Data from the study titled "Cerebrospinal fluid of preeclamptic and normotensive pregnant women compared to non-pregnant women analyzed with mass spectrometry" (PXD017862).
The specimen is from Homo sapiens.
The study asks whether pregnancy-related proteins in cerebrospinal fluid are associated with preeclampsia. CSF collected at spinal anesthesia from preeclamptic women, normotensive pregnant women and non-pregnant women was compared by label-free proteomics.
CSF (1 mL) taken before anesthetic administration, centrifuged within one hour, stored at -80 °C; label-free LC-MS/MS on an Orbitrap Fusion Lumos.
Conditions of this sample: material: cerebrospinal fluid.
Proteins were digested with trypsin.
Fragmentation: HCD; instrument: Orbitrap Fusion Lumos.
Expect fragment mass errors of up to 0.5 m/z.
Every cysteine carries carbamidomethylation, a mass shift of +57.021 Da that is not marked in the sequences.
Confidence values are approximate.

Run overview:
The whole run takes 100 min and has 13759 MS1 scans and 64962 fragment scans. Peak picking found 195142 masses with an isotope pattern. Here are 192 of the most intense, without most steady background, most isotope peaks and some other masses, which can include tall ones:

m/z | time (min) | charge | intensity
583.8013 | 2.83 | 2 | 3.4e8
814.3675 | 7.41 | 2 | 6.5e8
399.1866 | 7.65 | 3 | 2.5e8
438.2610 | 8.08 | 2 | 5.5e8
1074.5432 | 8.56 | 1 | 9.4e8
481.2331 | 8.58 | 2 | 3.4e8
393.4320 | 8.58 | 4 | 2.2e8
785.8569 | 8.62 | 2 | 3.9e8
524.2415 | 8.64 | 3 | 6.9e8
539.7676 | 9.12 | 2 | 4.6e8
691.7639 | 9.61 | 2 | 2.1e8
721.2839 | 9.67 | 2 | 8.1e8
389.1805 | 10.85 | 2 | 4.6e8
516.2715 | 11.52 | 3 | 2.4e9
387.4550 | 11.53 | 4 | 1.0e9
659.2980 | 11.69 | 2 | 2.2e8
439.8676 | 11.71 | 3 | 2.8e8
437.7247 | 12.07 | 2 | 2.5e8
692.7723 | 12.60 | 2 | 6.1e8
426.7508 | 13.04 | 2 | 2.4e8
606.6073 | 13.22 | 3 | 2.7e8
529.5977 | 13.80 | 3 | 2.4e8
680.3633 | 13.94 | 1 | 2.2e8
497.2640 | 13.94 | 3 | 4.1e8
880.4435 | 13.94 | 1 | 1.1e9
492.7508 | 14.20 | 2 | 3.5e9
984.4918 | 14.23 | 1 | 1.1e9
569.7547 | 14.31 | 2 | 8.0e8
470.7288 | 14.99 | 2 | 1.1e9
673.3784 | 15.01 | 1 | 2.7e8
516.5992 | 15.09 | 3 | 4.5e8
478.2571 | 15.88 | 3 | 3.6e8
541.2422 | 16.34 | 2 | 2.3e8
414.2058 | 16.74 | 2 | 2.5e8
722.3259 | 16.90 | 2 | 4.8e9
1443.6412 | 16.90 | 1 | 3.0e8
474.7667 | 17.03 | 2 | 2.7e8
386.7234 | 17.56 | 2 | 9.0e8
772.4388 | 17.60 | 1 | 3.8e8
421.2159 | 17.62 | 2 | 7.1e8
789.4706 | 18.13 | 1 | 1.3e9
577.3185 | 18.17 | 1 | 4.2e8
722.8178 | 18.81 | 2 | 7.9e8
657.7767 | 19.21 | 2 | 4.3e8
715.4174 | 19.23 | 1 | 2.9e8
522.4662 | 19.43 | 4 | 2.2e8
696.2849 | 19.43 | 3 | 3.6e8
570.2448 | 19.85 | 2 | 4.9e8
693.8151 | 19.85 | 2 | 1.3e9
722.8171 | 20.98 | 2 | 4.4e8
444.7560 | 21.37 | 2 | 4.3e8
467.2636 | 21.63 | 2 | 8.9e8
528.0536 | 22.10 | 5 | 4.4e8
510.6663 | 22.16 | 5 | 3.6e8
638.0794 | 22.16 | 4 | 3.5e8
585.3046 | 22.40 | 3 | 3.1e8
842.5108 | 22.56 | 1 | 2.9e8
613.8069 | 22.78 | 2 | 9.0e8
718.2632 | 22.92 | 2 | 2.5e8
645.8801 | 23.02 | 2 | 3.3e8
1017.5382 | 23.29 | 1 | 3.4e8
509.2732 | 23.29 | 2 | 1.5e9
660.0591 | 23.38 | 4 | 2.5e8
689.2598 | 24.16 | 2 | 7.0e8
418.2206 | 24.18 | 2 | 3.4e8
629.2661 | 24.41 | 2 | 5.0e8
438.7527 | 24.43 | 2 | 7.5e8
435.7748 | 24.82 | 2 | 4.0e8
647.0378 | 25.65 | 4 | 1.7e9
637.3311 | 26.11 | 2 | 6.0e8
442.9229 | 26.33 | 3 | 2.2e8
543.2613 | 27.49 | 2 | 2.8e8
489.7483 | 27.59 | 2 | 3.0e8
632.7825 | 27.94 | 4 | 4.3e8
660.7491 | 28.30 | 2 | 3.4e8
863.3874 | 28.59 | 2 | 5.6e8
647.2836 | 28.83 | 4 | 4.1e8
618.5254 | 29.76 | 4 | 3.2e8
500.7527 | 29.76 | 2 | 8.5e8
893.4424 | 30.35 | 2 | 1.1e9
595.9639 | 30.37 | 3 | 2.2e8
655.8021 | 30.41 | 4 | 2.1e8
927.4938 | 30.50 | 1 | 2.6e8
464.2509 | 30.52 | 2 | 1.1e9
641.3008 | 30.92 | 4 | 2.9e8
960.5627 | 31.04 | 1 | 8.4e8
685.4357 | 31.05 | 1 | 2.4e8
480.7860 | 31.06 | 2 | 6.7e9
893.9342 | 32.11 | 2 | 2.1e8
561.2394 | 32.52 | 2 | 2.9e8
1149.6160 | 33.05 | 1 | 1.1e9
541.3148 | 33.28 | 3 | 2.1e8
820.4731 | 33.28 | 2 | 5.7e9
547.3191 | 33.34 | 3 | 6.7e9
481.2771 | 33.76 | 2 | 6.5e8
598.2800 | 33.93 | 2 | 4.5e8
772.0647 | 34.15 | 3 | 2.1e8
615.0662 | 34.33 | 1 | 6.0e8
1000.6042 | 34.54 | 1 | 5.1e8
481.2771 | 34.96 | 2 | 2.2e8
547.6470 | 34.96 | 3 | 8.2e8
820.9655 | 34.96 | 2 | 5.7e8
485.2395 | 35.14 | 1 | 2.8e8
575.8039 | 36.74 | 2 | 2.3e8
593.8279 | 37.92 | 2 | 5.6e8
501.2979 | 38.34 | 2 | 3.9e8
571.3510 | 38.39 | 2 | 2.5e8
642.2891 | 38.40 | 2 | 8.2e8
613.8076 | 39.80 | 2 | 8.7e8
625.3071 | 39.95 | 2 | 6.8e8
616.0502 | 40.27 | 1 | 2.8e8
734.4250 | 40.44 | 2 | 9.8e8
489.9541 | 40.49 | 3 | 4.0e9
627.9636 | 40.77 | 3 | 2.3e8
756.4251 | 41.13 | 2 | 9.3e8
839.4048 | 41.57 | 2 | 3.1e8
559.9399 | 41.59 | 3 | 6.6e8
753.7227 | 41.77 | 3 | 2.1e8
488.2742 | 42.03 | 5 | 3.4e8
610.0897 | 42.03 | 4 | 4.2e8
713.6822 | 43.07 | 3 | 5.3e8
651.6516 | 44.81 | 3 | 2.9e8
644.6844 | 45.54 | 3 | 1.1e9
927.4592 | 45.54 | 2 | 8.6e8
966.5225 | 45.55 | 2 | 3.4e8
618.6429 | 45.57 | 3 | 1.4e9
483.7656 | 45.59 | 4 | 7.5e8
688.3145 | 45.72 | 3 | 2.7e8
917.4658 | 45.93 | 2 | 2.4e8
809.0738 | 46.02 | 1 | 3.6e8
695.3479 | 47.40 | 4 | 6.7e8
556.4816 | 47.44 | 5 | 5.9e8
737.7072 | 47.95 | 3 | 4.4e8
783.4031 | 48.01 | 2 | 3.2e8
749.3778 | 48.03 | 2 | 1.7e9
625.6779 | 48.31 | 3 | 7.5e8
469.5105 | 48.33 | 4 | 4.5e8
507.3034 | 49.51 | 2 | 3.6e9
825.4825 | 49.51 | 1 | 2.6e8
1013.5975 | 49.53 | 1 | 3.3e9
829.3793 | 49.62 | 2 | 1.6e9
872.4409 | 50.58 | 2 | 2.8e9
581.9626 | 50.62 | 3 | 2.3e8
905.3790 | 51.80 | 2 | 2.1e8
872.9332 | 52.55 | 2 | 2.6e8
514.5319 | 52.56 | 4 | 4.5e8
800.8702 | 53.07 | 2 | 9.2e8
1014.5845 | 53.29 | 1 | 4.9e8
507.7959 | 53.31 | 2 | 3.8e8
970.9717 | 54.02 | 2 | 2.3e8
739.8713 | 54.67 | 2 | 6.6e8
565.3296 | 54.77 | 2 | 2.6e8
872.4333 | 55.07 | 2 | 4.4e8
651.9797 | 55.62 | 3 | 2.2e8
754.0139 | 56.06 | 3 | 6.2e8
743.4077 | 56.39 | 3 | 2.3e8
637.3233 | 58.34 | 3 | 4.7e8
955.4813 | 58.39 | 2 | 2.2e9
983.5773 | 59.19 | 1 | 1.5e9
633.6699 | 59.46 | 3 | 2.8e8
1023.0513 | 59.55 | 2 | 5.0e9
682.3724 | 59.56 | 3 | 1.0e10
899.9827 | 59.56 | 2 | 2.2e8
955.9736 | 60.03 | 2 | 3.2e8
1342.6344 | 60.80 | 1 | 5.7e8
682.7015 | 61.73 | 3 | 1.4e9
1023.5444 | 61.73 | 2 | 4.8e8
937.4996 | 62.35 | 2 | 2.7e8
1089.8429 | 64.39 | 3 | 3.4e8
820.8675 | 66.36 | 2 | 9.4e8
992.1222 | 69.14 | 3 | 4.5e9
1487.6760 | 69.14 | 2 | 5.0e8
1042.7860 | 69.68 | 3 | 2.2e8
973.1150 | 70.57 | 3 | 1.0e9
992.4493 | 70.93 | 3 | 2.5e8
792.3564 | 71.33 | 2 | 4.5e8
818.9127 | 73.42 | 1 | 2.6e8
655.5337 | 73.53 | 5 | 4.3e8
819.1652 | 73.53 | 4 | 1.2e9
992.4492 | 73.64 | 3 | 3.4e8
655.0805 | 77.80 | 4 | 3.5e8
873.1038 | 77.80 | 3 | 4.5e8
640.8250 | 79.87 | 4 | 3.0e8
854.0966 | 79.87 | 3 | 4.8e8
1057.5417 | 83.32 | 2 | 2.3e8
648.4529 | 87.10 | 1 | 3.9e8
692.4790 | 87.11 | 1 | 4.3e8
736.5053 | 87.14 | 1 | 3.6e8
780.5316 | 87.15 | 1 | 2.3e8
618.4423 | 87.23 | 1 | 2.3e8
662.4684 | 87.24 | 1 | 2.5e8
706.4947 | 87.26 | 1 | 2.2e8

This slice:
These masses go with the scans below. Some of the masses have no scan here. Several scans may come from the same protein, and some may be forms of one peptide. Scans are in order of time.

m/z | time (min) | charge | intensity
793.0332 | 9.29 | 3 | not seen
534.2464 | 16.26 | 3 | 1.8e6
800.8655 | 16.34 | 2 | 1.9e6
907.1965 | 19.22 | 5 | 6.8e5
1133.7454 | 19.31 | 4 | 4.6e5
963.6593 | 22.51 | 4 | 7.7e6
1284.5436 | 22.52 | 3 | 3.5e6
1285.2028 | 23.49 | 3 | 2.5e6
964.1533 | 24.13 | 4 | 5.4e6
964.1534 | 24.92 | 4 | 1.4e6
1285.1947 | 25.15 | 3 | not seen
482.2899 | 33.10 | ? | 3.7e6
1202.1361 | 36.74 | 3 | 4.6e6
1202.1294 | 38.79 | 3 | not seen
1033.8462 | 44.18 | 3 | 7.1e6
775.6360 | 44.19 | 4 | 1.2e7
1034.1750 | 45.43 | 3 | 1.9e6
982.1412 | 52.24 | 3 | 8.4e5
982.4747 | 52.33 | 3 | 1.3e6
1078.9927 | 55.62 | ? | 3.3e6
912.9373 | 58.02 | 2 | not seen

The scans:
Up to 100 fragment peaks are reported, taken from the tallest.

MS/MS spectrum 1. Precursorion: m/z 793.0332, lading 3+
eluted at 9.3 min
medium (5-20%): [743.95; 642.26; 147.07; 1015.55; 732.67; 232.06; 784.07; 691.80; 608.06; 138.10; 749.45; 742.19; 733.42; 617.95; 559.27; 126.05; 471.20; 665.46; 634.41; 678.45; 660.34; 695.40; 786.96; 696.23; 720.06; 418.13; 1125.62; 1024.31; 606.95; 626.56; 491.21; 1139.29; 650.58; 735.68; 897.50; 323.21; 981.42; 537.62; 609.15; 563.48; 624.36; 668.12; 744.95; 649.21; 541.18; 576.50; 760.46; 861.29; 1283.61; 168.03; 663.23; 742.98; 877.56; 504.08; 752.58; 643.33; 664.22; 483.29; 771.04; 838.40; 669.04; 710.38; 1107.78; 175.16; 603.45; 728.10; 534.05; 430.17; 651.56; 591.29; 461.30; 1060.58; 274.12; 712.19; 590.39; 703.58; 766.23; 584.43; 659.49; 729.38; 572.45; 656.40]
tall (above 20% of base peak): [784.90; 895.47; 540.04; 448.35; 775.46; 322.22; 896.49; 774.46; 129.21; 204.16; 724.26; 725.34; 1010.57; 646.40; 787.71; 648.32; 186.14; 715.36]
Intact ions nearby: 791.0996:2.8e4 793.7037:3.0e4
Hits:
- EKVHEN[Deamidated]ENIGTTEPGEHQEAK [outside chance]
- EKVHENEN[Deamidated]IGTTEPGEHQEAK [outside chance]
Same sequence; the site is what is uncertain.
Protein: SPARC-like protein 1 (SPARCL1, Q14515), if the peptide is right
Assignments, taking the likeliest candidate:
147.07 y1
895.47 y8
448.35 y8(2+)
1024.31 y9
1125.62 y10
563.48 y10(2+)
1283.61 y12
642.26 y12(2+)
1060.58 y19(2+)
981.42 b8
491.21 b8(2+)
576.50 b10(2+)
129.21 y1-H2O
724.26 y6-NH3
896.49 y8 iso1

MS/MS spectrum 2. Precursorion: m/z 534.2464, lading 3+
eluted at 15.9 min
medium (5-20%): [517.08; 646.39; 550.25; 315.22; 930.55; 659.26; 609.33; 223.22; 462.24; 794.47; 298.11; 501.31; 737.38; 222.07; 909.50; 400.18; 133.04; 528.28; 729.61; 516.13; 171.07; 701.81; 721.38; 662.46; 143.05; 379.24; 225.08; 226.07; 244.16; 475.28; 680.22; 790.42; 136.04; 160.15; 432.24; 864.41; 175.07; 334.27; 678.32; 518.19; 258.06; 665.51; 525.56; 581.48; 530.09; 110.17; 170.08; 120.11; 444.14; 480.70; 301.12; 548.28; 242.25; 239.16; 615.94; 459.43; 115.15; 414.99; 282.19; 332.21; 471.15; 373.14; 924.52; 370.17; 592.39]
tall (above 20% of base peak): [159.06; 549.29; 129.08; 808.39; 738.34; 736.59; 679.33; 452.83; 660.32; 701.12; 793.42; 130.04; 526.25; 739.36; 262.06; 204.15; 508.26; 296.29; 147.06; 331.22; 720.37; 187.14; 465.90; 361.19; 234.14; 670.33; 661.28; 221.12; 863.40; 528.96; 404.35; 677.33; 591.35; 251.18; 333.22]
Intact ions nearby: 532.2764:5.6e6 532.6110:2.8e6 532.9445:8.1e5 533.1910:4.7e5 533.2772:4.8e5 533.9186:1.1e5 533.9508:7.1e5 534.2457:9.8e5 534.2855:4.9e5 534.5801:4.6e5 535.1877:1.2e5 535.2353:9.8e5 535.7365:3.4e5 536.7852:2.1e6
Hits:
- HIQETEWQSQ[Deamidated]EGK [secure]
Protein: SPARC-like protein 1 (SPARCL1, Q14515)
Assignments:
147.06 y1
204.15 y2
333.22 y3
462.24 y4
549.29 y5
677.33 y6
863.40 y7
432.24 y7(2+)
251.18 b2
379.24 b3
508.26 b4
609.33 b5
738.34 b6
924.52 b7
129.08 y1-H2O
187.14 y2-NH3
315.22 y3-H2O
159.06 immonium W
550.25 y5 iso1
678.32 y6 iso1
739.36 b6 iso1
864.41 y7 iso1

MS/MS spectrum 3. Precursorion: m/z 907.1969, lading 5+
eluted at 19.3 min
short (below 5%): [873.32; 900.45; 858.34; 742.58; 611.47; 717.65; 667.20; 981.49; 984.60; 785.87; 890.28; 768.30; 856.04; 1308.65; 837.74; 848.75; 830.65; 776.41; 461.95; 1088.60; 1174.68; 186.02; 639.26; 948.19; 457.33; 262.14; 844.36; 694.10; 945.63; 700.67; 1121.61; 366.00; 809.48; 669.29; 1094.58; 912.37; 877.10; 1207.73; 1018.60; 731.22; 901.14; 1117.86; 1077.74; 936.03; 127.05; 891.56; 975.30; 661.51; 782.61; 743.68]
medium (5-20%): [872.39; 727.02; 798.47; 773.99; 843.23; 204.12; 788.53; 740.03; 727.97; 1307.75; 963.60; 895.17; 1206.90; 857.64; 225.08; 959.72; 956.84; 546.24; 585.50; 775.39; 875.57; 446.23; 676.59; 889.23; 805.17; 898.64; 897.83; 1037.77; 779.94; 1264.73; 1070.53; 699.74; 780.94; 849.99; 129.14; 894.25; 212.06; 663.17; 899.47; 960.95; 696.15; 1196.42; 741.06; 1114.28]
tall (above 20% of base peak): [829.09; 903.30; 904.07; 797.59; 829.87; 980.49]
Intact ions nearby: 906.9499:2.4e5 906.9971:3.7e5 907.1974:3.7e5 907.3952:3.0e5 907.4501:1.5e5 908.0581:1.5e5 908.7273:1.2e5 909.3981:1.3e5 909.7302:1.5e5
Hits:
- HSQGLRDQGNQEQDPNISN[Deamidated]GEEEEEKEPGEVGTHNDNQER selected as M+1 [uncertain]
- HSQ[Deamidated]GLRDQGNQEQDPNISNGEEEEEKEPGEVGTHNDNQER selected as M+1 [outside chance]
- HSQGLRDQ[Deamidated]GNQEQDPNISN[Deamidated]GEEEEEKEPGEVGTHNDNQER [outside chance]
Protein: SPARC-like protein 1 (SPARCL1, Q14515), if the peptide is right
Assignments, taking the likeliest candidate:
546.24 y4
775.39 y6
912.37 y7
1070.53 y9
727.02 y13(2+)
1206.90 y21(2+)
843.23 y22(3+)
1307.75 y23(2+)
872.39 y23(3+)
980.49 y26(3+)
225.08 b2
740.03 b13(2+)
797.59 b14(2+)
959.72 b17(2+)
788.53 b14-H2O(2+)

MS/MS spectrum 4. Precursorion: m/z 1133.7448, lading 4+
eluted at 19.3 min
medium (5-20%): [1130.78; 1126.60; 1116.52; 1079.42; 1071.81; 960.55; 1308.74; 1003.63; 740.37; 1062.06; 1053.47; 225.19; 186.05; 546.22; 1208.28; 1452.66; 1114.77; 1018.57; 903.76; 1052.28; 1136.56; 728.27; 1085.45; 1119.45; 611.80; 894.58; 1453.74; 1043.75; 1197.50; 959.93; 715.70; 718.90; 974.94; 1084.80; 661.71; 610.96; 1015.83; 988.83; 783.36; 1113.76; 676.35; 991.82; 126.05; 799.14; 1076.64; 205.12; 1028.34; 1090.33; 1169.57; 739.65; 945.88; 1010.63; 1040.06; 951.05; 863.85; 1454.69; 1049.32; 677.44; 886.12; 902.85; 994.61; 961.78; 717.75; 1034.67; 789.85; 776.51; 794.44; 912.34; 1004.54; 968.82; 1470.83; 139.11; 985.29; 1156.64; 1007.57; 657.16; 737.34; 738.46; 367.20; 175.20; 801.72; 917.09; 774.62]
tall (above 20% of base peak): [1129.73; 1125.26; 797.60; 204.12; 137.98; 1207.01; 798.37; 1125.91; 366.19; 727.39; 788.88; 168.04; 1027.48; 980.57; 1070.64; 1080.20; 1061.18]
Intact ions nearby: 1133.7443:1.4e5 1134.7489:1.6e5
Hits:
- HSQGLRDQ[Deamidated]GNQEQDPNISNGEEEEEKEPGEVGTHNDNQER selected as M+1 [uncertain]
- HSQGLRDQ[Deamidated]GNQEQDPNISN[Deamidated]GEEEEEKEPGEVGTHNDNQER [outside chance]
The extra dalton could be deamidation or an isotope peak.
Protein: SPARC-like protein 1 (SPARCL1, Q14515), if the peptide is right
Assignments, taking the likeliest candidate:
175.20 y1
546.22 y4
912.34 y7
1070.64 y9
1169.57 y10
1452.66 y13
1113.76 y19(2+)
1207.01 y21(2+)
225.19 b2
794.44 b7
980.57 b9
611.80 b11(2+)
676.35 b12(2+)
740.37 b13(2+)
797.60 b14(2+)
959.93 b17(2+)
1003.63 b18(2+)
776.51 b7-H2O
1080.20 b20-H2O(2+)
1071.81 y9 iso1
1453.74 y13 iso1

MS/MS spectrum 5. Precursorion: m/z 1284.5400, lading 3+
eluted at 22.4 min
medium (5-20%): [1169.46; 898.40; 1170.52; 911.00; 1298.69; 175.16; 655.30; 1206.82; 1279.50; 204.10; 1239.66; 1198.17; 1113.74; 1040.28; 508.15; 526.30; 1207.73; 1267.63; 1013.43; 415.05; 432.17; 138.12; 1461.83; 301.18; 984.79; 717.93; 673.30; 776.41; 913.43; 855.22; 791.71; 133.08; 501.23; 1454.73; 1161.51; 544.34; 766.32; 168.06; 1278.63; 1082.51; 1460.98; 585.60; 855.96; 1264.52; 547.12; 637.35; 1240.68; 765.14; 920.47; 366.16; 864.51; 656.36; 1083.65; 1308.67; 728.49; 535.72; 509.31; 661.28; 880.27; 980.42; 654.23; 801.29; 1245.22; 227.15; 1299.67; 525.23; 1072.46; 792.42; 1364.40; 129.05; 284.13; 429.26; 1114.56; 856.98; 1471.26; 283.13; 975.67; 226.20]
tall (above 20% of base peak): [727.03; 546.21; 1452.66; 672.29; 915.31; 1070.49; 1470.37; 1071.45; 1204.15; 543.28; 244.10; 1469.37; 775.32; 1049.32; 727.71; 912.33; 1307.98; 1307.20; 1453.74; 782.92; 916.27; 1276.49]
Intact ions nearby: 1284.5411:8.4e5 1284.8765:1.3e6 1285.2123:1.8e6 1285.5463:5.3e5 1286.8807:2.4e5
Hits:
- DQGNQEQDPNISNGEEEEEKEPGEVGTHNDNQER [secure]
Protein: SPARC-like protein 1 (SPARCL1, Q14515)
Assignments:
175.16 y1
432.17 y3
546.21 y4
661.28 y5
775.32 y6
912.33 y7
1013.43 y8
1070.49 y9
535.72 y9(2+)
1169.46 y10
1452.66 y13
727.03 y13(2+)
1113.74 y19(2+)
1206.82 y21(2+)
1307.20 y23(2+)
1469.37 y26(2+)
244.10 b2
301.18 b3
543.28 b5
672.29 b6
915.31 b8
1470.37 b27(2+)
975.67 y17-H2O(2+)
226.20 b2-H2O
283.13 b3-H2O
284.13 b3-NH3
525.23 b5-H2O
654.23 b6-H2O
1278.63 prec-H2O(3+)
544.34 b5 iso1
547.12 y4 iso1
673.30 b6 iso1
776.41 y6 iso1
913.43 y7 iso1
916.27 b8 iso1
1453.74 y13 iso1

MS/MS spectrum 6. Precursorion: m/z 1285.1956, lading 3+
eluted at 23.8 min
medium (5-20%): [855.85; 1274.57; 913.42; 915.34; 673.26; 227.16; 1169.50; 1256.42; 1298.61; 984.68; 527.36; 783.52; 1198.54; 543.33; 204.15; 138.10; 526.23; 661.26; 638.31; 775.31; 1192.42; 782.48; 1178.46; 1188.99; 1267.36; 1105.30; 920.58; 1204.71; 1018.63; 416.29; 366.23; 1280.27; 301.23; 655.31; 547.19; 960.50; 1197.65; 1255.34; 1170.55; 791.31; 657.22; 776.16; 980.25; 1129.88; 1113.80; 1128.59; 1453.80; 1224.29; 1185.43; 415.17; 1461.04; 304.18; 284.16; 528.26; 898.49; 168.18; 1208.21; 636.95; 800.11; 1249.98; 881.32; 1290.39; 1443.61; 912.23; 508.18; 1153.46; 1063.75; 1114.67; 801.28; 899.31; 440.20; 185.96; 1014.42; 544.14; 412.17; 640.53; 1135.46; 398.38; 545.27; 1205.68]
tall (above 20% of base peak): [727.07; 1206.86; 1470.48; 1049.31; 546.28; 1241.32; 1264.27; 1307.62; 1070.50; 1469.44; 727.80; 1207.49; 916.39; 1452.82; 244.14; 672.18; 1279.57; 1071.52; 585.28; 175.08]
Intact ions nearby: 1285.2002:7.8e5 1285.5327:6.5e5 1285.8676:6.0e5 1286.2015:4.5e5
Hits:
- DQGNQ[Deamidated]EQDPNISNGEEEEEKEPGEVGTHN[Deamidated]DNQER [outside chance]
- DQGN[Deamidated]QEQDPNISNGEEEEEKEPGEVGTHN[Deamidated]DNQER [outside chance]
- DQGNQ[Deamidated]EQDPNISN[Deamidated]GEEEEEKEPGEVGTHNDNQER [outside chance]
- DQGN[Deamidated]QEQDPNISN[Deamidated]GEEEEEKEPGEVGTHNDNQER [outside chance]
Same sequence; the site is what is uncertain.
Protein: SPARC-like protein 1 (SPARCL1, Q14515), if the peptide is right
Assignments, taking the likeliest candidate:
175.08 y1
304.18 y2
546.28 y4
661.26 y5
913.42 y7
1014.42 y8
1071.52 y9
1170.55 y10
727.80 y13(2+)
920.58 y16(2+)
1049.31 y18(2+)
1206.86 y21(2+)
1264.27 y22(2+)
1307.62 y23(2+)
1469.44 y26(2+)
244.14 b2
301.23 b3
415.17 b4
916.39 b8
284.16 b3-NH3
526.23 b5-H2O
655.31 b6-H2O
1279.57 prec-H2O(3+)
547.19 y4 iso1

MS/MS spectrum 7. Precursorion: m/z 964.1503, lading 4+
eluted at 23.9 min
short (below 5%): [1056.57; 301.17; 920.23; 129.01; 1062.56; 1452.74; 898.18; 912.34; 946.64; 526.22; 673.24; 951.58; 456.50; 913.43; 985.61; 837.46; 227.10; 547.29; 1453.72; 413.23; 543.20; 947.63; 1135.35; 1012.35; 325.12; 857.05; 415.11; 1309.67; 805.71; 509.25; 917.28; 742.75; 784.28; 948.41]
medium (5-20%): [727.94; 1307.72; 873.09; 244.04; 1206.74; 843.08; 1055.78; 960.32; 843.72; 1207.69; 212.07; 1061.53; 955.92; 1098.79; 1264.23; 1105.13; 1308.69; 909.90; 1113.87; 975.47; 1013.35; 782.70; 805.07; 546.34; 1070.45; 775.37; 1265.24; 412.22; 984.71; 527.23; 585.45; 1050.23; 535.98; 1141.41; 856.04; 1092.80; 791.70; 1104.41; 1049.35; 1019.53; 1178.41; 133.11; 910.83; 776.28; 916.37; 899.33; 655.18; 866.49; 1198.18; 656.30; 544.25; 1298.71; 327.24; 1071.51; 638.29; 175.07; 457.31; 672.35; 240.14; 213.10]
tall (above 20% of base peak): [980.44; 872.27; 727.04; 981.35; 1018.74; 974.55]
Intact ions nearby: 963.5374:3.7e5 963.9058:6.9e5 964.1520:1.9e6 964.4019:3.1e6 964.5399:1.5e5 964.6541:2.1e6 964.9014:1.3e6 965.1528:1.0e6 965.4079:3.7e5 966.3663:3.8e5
Hits:
- DQGNQ[Deamidated]EQDPNISNGEEEEEKEPGEVGTHNDNQ[Deamidated]ER [outside chance]
- DQGNQ[Deamidated]EQDPNISNGEEEEEKEPGEVGTHNDN[Deamidated]QER [outside chance]
- DQGNQ[Deamidated]EQDPNISNGEEEEEKEPGEVGTHN[Deamidated]DNQER [outside chance]
- DQGNQ[Deamidated]EQDPNISN[Deamidated]GEEEEEKEPGEVGTHNDNQER [outside chance]
Same sequence; the site is what is uncertain.
Protein: SPARC-like protein 1 (SPARCL1, Q14515), if the peptide is right
Assignments, taking the likeliest candidate:
175.07 y1
727.04 y13(2+)
1113.87 y19(2+)
1264.23 y22(2+)
843.08 y22(3+)
1307.72 y23(2+)
872.27 y23(3+)
909.90 y24(3+)
980.44 y26(3+)
1018.74 y27(3+)
1061.53 y28(3+)
244.04 b2
301.17 b3
544.25 b5
916.37 b8
1013.35 b9
1105.13 y19-H2O(2+)
227.10 b2-NH3
526.22 b5-H2O
784.28 b7-NH3
899.33 b8-NH3
917.28 b8 iso1

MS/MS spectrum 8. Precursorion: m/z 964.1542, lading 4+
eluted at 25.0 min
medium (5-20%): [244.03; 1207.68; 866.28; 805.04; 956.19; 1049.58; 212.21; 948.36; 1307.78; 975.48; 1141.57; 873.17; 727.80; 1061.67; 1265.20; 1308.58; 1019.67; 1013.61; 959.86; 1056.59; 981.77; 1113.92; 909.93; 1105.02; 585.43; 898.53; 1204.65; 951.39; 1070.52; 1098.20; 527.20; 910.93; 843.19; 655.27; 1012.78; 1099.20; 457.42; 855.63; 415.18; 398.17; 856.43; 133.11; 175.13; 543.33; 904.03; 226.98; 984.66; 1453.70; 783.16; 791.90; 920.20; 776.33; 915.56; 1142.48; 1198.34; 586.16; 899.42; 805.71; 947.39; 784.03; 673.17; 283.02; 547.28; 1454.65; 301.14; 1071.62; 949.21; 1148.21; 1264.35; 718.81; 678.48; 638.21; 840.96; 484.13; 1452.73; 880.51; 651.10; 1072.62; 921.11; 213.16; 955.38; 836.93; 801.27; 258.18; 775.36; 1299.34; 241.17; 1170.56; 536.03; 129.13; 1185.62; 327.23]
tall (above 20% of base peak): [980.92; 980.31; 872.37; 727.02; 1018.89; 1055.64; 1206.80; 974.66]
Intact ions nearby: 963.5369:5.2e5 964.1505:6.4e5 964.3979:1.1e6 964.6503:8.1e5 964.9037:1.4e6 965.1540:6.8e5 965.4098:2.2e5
Hits:
- DQGNQEQDPNISNGEEEEEKEPGEVGTHNDN[Deamidated]QER selected as M+1 [outside chance]
- DQGNQ[Deamidated]EQDPNISNGEEEEEKEPGEVGTHNDNQ[Deamidated]ER [outside chance]
- DQGNQ[Deamidated]EQDPNISNGEEEEEKEPGEVGTHNDN[Deamidated]QER [outside chance]
- DQGNQEQDPNISN[Deamidated]GEEEEEKEPGEVGTHNDNQ[Deamidated]ER [outside chance]
Protein: SPARC-like protein 1 (SPARCL1, Q14515), if the peptide is right
Assignments, taking the likeliest candidate:
175.13 y1
547.28 y4
776.33 y6
457.42 y7(2+)
1170.56 y10
1453.70 y13
791.90 y14(2+)
1049.58 y18(2+)
1113.92 y19(2+)
1264.35 y22(2+)
843.19 y22(3+)
1307.78 y23(2+)
872.37 y23(3+)
909.93 y24(3+)
980.31 y26(3+)
244.03 b2
301.14 b3
415.18 b4
543.33 b5
226.98 b2-NH3
283.02 b3-H2O
398.17 b4-NH3
655.27 b6-NH3
1454.65 y13 iso1

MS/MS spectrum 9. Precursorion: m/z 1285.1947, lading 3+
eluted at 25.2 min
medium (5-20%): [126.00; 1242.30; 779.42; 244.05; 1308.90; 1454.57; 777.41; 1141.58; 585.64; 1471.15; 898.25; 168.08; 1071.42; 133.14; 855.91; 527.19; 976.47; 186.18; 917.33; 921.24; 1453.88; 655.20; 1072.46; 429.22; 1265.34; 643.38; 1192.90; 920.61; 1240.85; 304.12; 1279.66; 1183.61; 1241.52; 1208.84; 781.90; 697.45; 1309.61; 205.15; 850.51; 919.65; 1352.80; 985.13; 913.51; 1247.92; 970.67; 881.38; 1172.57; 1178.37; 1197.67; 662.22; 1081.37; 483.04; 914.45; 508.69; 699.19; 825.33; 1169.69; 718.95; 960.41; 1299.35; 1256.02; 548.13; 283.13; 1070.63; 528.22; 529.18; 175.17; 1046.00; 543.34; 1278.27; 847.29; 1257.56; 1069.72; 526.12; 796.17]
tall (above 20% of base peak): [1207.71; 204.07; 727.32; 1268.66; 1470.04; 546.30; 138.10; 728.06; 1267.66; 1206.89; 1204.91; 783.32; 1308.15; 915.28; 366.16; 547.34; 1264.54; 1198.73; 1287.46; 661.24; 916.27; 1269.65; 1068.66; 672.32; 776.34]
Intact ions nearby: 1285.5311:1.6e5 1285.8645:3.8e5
Relative to scan 5, this peptide measures about 1.96 Da heavier. Shared peaks include that scan's b2, b6, b8, y1, y4, y5, y13(2+) and y21(2+).
Hits:
- DQGNQEQDPNISN[Deamidated]GEEEEEKEPGEVGTHN[Deamidated]DNQER [favoured]
- DQGNQEQDPNISN[Deamidated]GEEEEEKEPGEVGTHNDNQ[Deamidated]ER [outside chance]
Same sequence; the site is what is uncertain.
Protein: SPARC-like protein 1 (SPARCL1, Q14515)
Assignments, taking the likeliest candidate:
175.17 y1
304.12 y2
546.30 y4
661.24 y5
776.34 y6
913.51 y7
1071.42 y9
727.32 y13(2+)
855.91 y15(2+)
920.61 y16(2+)
985.13 y17(2+)
1206.89 y21(2+)
1264.54 y22(2+)
1308.15 y23(2+)
1470.04 y26(2+)
244.05 b2
672.32 b6
915.28 b8
1278.27 b23(2+)
283.13 b3-H2O
655.20 b6-NH3
783.32 b7-NH3
662.22 y5 iso1

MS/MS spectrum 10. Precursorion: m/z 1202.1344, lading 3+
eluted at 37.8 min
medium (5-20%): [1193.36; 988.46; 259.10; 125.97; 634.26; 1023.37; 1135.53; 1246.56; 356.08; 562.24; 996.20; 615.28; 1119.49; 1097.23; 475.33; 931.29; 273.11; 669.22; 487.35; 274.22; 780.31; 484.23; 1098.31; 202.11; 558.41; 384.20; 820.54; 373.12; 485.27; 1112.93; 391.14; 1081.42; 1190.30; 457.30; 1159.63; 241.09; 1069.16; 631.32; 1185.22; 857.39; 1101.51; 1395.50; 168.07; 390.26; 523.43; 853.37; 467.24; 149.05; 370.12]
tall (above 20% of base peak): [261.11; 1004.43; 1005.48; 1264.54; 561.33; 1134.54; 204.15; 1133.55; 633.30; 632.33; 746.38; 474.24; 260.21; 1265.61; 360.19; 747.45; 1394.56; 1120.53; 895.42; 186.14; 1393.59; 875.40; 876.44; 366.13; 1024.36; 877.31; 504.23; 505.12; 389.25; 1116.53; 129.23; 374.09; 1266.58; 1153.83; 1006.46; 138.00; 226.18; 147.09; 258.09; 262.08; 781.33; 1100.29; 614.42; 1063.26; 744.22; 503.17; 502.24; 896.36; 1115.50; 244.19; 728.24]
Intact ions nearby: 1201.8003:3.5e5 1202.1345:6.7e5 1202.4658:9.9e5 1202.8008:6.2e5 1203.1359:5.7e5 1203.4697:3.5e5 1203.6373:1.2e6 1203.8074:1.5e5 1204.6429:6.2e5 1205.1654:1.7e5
Hits:
- MQEDEFDQGNQEQEDN[Deamidated]SNAEMEEENASNVNK selected as M+1 [outside chance]
- MQEDEFDQGNQEQEDNSN[Deamidated]AEMEEENASNVNK selected as M+1 [outside chance]
Protein: SPARC-like protein 1 (SPARCL1, Q14515), if the peptide is right
Assignments, taking the likeliest candidate:
147.09 y1
261.11 y2
360.19 y3
474.24 y4
561.33 y5
632.33 y6
746.38 y7
875.40 y8
1004.43 y9
1133.55 y10
1264.54 y11
1393.59 y12
260.21 b2
389.25 b3
504.23 b4
633.30 b5
780.31 b6
895.42 b7
1023.37 b8
857.39 y8-H2O
1115.50 y10-H2O
1246.56 y11-H2O
475.33 y4 iso1
562.24 y5 iso1
634.26 b5 iso1
896.36 b7 iso1
1265.61 y11 iso1

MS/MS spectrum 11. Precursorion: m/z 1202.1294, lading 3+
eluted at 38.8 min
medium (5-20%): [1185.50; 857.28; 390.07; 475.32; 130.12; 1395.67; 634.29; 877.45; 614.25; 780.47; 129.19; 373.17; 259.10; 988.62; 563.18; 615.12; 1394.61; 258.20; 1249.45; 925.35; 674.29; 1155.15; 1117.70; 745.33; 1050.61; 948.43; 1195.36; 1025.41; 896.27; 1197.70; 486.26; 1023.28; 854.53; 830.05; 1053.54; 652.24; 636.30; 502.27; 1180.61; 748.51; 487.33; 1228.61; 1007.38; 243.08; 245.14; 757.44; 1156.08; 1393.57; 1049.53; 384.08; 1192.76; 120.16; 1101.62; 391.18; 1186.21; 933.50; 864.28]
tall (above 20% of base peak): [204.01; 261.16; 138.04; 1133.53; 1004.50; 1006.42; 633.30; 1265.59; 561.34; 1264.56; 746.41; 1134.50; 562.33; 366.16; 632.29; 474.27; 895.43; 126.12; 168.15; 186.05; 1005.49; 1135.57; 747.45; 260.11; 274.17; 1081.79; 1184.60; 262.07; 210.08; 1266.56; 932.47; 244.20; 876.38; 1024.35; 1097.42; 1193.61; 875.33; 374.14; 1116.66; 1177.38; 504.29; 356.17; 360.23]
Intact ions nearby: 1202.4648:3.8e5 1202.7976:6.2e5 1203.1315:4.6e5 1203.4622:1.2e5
Hits:
- MQEDEFDQ[Deamidated]GNQEQEDN[Deamidated]SNAEMEEENASNVNK [outside chance]
- MQEDEFDQGN[Deamidated]QEQEDN[Deamidated]SNAEMEEENASNVNK [outside chance]
- MQEDEFDQ[Deamidated]GNQEQEDNSN[Deamidated]AEMEEENASNVNK [outside chance]
- MQEDEFDQGN[Deamidated]QEQEDNSN[Deamidated]AEMEEENASNVNK [outside chance]
Same sequence; the site is what is uncertain.
Protein: SPARC-like protein 1 (SPARCL1, Q14515), if the peptide is right
Assignments, taking the likeliest candidate:
261.16 y2
360.23 y3
474.27 y4
561.34 y5
632.29 y6
746.41 y7
875.33 y8
1004.50 y9
1133.53 y10
1264.56 y11
1393.57 y12
948.43 y17(2+)
260.11 b2
504.29 b4
633.30 b5
895.43 b7
1024.35 b8
1195.36 b10
130.12 y1-NH3
1006.42 b8-H2O
1097.42 b19-H2O(2+)
243.08 b2-NH3 or y2-H2O
120.16 immonium F
634.29 b5 iso1
896.27 b7 iso1
1005.49 y9 iso1
1025.41 b8 iso1
1134.50 y10 iso1

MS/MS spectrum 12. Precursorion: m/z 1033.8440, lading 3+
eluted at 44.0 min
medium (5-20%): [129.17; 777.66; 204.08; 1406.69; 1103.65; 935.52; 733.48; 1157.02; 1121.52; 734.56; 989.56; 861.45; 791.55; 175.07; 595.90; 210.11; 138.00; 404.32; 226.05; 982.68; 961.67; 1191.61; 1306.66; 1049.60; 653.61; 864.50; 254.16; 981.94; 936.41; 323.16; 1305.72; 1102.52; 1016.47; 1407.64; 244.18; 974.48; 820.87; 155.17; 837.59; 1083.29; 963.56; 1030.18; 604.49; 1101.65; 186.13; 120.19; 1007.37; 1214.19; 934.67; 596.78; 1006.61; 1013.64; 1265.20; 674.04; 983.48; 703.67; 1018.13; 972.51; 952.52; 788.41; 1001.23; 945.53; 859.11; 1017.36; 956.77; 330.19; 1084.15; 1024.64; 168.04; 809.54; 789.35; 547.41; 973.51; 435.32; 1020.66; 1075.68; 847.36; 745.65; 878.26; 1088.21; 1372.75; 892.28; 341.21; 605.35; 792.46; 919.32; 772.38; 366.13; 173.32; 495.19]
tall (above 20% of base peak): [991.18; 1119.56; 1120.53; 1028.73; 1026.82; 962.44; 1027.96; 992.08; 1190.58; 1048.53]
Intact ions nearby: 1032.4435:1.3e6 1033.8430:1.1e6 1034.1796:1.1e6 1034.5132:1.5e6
Hits:
- KLSENTDFLAPGVSSFTDSNQQESITKR [secure]
Protein: SPARC-like protein 1 (SPARCL1, Q14515)
Assignments:
175.07 y1
404.32 y3
604.49 y5
733.48 y6
861.45 y7
989.56 y8
1103.65 y9
1190.58 y10
595.90 y10(2+)
1305.72 y11
653.61 y11(2+)
1406.69 y12
777.66 y13(2+)
820.87 y14(2+)
864.50 y15(2+)
991.18 y18(2+)
1026.82 y19(2+)
1083.29 y20(2+)
1157.02 y21(2+)
1214.19 y22(2+)
788.41 b7
935.52 b8
1048.53 b9
1119.56 b10
1372.75 b13
847.36 b16(2+)
972.51 y8-NH3
981.94 y18-H2O(2+)
1101.65 b10-H2O
1102.52 b10-NH3
120.19 immonium F
936.41 b8 iso1
1049.60 b9 iso1
1120.53 b10 iso1
1191.61 y10 iso1
1407.64 y12 iso1

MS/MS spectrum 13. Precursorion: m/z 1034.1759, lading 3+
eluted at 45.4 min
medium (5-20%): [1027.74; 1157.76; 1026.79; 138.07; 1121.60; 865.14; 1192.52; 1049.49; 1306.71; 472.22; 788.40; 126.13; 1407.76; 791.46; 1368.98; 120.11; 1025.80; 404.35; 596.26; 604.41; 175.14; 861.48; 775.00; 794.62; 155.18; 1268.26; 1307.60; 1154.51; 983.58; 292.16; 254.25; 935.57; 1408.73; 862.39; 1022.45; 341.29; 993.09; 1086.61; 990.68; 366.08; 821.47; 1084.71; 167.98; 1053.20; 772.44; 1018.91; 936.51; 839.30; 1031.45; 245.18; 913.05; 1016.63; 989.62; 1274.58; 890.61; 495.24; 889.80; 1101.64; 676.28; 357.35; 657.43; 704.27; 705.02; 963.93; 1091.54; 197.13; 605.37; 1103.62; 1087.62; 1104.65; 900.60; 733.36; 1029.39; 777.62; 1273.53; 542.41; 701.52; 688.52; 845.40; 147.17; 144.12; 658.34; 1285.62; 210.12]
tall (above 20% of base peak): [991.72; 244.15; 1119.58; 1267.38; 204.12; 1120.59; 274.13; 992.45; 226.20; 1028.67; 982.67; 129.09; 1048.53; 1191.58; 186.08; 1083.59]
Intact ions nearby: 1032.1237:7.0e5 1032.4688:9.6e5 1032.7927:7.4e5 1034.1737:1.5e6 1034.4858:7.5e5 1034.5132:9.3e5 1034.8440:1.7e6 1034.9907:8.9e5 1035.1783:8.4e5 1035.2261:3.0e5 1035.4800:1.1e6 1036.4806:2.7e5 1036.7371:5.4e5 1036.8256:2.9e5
Against scan 12, the neutral mass is about 1.00 Da heavier. The peaks in common include scan 12's y1, y3, y5, y6, y7, y8, y10(2+) and y20(2+).
Hits:
- KLSENTDFLAPGVSSFTDSN[Deamidated]QQESITKR [uncertain]
- KLSENTDFLAPGVSSFTDSNQ[Deamidated]QESITKR [outside chance]
- KLSENTDFLAPGVSSFTDSNQQ[Deamidated]ESITKR [outside chance]
Same sequence; the site is what is uncertain.
Protein: SPARC-like protein 1 (SPARCL1, Q14515)
Assignments, taking the likeliest candidate:
175.14 y1
404.35 y3
604.41 y5
733.36 y6
861.48 y7
989.62 y8
495.24 y8(2+)
1191.58 y10
596.26 y10(2+)
1306.71 y11
1407.76 y12
821.47 y14(2+)
865.14 y15(2+)
1083.59 y20(2+)
788.40 b7
935.57 b8
1048.53 b9
1119.58 b10
1273.53 b12
1086.61 y9-H2O
1031.45 b9-NH3
1101.64 b10-H2O
1091.54 a10
991.72 y18(2+) or y27(3+)
120.11 immonium F
1049.49 b9 iso1
1192.52 y10 iso1
1307.60 y11 iso1
1408.73 y12 iso1

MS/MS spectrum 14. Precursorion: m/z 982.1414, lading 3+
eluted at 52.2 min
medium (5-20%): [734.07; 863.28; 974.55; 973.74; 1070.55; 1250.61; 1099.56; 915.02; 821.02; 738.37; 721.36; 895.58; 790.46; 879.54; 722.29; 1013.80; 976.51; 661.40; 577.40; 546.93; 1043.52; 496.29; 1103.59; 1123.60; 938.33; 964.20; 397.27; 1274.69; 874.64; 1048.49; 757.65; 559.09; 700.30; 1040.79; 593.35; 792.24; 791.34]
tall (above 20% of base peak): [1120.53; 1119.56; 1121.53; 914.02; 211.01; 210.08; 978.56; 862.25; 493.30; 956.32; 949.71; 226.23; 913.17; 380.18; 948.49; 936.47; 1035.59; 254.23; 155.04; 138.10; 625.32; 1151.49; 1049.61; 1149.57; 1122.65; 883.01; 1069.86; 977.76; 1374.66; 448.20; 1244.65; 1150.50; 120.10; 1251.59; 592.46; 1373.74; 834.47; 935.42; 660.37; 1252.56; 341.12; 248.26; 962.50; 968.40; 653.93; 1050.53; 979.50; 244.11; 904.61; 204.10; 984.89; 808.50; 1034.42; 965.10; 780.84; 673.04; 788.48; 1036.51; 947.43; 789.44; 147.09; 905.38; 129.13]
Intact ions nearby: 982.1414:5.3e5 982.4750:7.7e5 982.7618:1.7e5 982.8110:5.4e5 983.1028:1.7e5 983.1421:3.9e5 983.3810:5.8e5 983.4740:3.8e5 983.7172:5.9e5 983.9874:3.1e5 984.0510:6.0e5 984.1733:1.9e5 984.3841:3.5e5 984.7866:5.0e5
Hits:
- KLSEN[Deamidated]TDFLAPGVSSFTDSNQQESITK [uncertain]
- KLSENTDFLAPGVSSFTDSNQ[Deamidated]QESITK [outside chance]
- KLSENTDFLAPGVSSFTDSNQQ[Deamidated]ESITK [outside chance]
Same sequence; the site is what is uncertain.
Protein: SPARC-like protein 1 (SPARCL1, Q14515)
Assignments, taking the likeliest candidate:
147.09 y1
248.26 y2
448.20 y4
577.40 y5
947.43 y8
1034.42 y9
1149.57 y10
1250.61 y11
913.17 y17(2+)
948.49 y18(2+)
936.47 b8
1049.61 b9
1274.69 b12
1373.74 b13
956.32 b18(2+)
129.13 y1-H2O
1103.59 b10-NH3
1120.53 b10 or b21(2+)
976.51 prec-H2O(3+)
120.10 immonium F
1050.53 b9 iso1
1150.50 y10 iso1
1374.66 b13 iso1

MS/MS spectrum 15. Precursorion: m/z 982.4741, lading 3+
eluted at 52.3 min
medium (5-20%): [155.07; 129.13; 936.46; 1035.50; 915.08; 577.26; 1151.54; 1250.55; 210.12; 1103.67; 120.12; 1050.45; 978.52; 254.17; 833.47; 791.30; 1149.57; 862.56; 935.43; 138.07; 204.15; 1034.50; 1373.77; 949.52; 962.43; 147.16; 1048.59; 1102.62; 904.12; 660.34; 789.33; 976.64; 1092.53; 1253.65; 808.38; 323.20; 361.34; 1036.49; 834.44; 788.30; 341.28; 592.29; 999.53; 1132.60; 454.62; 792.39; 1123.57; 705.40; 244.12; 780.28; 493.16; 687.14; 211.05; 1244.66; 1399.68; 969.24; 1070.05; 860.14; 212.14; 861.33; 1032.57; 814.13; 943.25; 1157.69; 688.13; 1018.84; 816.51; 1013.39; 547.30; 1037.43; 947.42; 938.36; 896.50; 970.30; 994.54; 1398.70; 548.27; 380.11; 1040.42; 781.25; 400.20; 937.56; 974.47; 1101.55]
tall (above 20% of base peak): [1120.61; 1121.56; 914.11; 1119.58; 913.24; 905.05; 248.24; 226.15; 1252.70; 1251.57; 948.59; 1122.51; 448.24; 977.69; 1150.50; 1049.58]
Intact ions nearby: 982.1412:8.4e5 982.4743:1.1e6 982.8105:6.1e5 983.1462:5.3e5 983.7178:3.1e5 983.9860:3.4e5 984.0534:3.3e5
Hits:
- KLSENTDFLAPGVSSFTDSN[Deamidated]QQESITK selected as M+1 [favoured]
- KLSENTDFLAPGVSSFTDSNQ[Deamidated]QESITK selected as M+1 [outside chance]
- KLSEN[Deamidated]TDFLAPGVSSFTDSN[Deamidated]QQESITK [outside chance]
Protein: SPARC-like protein 1 (SPARCL1, Q14515)
Assignments, taking the likeliest candidate:
147.16 y1
248.24 y2
361.34 y3
448.24 y4
577.26 y5
705.40 y6
833.47 y7
948.59 y8
1035.50 y9
1150.50 y10
1251.57 y11
1398.70 y12
913.24 y17(2+)
788.30 b7
935.43 b8
1048.59 b9
1119.58 b10
687.14 b13(2+)
1120.61 b21(2+)
129.13 y1-H2O
816.51 y7-NH3
1070.05 y20-H2O(2+)
1101.55 b10-H2O
1399.68 b26(2+) or y26-H2O(2+)
120.12 immonium F
834.44 y7 iso1
949.52 y8 iso1
1036.49 y9 iso1
1151.54 y10 iso1

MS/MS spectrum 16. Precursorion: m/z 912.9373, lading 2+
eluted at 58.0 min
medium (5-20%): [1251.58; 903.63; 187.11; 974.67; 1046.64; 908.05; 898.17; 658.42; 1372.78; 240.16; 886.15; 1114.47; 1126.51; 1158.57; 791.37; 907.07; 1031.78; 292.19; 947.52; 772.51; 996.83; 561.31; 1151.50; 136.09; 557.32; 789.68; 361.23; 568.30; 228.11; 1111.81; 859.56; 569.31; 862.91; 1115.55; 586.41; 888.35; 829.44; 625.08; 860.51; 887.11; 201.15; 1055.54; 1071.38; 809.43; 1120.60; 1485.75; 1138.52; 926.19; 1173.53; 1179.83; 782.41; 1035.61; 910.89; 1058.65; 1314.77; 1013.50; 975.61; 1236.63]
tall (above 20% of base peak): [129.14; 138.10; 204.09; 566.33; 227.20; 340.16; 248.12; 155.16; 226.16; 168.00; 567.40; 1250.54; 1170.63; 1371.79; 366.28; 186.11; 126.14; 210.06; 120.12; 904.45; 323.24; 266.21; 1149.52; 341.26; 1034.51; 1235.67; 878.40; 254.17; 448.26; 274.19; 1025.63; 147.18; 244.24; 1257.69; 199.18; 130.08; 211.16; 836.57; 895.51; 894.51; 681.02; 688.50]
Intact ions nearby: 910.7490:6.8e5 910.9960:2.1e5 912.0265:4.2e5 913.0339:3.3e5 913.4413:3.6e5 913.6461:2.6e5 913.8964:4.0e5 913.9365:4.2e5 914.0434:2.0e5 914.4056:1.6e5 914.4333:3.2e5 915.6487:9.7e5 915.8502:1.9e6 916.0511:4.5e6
Hits:
- PGVSSFTDSNQQESITK [secure]
Protein: SPARC-like protein 1 (SPARCL1, Q14515)
Assignments:
147.18 y1
248.12 y2
361.23 y3
448.26 y4
947.52 y8
1034.51 y9
1149.52 y10
1250.54 y11
155.16 b2
254.17 b3
791.37 b8
878.40 b9
1120.60 b11
129.14 y1-H2O
323.24 b4-H2O
557.32 b6-H2O
226.16 a3
120.12 immonium F
1035.61 y9 iso1
1251.58 y11 iso1

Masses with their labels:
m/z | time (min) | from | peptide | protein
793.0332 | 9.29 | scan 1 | EKVHEN[Deamidated]ENIGTTEPGEHQEAK (only a guess) | SPARCL1, if the peptide is right
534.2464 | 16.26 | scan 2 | HIQETEWQSQ[Deamidated]EGK | SPARCL1
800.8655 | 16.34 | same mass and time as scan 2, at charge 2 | HIQETEWQSQ[Deamidated]EGK | SPARCL1
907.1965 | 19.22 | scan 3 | HSQGLRDQGNQEQDPNISN[Deamidated]GEEEEEKEPGEVGTHNDNQER selected as M+1 (uncertain) | SPARCL1, if the peptide is right
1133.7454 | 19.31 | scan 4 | HSQGLRDQ[Deamidated]GNQEQDPNISNGEEEEEKEPGEVGTHNDNQER selected as M+1 (only a guess) | SPARCL1, if the peptide is right
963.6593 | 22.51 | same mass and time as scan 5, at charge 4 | DQGNQEQDPNISNGEEEEEKEPGEVGTHNDNQER | SPARCL1
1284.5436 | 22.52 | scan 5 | DQGNQEQDPNISNGEEEEEKEPGEVGTHNDNQER | SPARCL1
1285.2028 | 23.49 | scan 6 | DQGNQ[Deamidated]EQDPNISNGEEEEEKEPGEVGTHN[Deamidated]DNQER (only a guess) | SPARCL1, if the peptide is right
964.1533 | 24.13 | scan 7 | DQGNQ[Deamidated]EQDPNISNGEEEEEKEPGEVGTHNDNQ[Deamidated]ER (only a guess) | SPARCL1, if the peptide is right
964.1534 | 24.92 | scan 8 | DQGNQEQDPNISNGEEEEEKEPGEVGTHNDN[Deamidated]QER selected as M+1 (only a guess) | SPARCL1, if the peptide is right
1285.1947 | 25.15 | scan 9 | DQGNQEQDPNISN[Deamidated]GEEEEEKEPGEVGTHN[Deamidated]DNQER (site uncertain) | SPARCL1
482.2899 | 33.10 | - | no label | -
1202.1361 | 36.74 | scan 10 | MQEDEFDQGNQEQEDN[Deamidated]SNAEMEEENASNVNK selected as M+1 (only a guess) | SPARCL1, if the peptide is right
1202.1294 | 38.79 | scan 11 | MQEDEFDQ[Deamidated]GNQEQEDN[Deamidated]SNAEMEEENASNVNK (only a guess) | SPARCL1, if the peptide is right
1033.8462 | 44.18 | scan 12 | KLSENTDFLAPGVSSFTDSNQQESITKR | SPARCL1
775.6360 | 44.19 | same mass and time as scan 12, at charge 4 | KLSENTDFLAPGVSSFTDSNQQESITKR | SPARCL1
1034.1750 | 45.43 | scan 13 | KLSENTDFLAPGVSSFTDSN[Deamidated]QQESITKR (site uncertain) | SPARCL1
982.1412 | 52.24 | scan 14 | KLSEN[Deamidated]TDFLAPGVSSFTDSNQQESITK (site uncertain) | SPARCL1
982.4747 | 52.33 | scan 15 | KLSENTDFLAPGVSSFTDSN[Deamidated]QQESITK selected as M+1 (modification uncertain) | SPARCL1
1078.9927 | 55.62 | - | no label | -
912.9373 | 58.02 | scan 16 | PGVSSFTDSNQQESITK | SPARCL1

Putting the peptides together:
- Scans 2, 5, 9, 12, 13, 14, 15 and 16: 5 peptides of SPARC-like protein 1 (SPARCL1, Q14515). These scans cover residues 133-160, 187-220 and 287-299 of its 664 residues. Scans 1, 3, 4, 6, 7, 8, 10 and 11 may belong here too.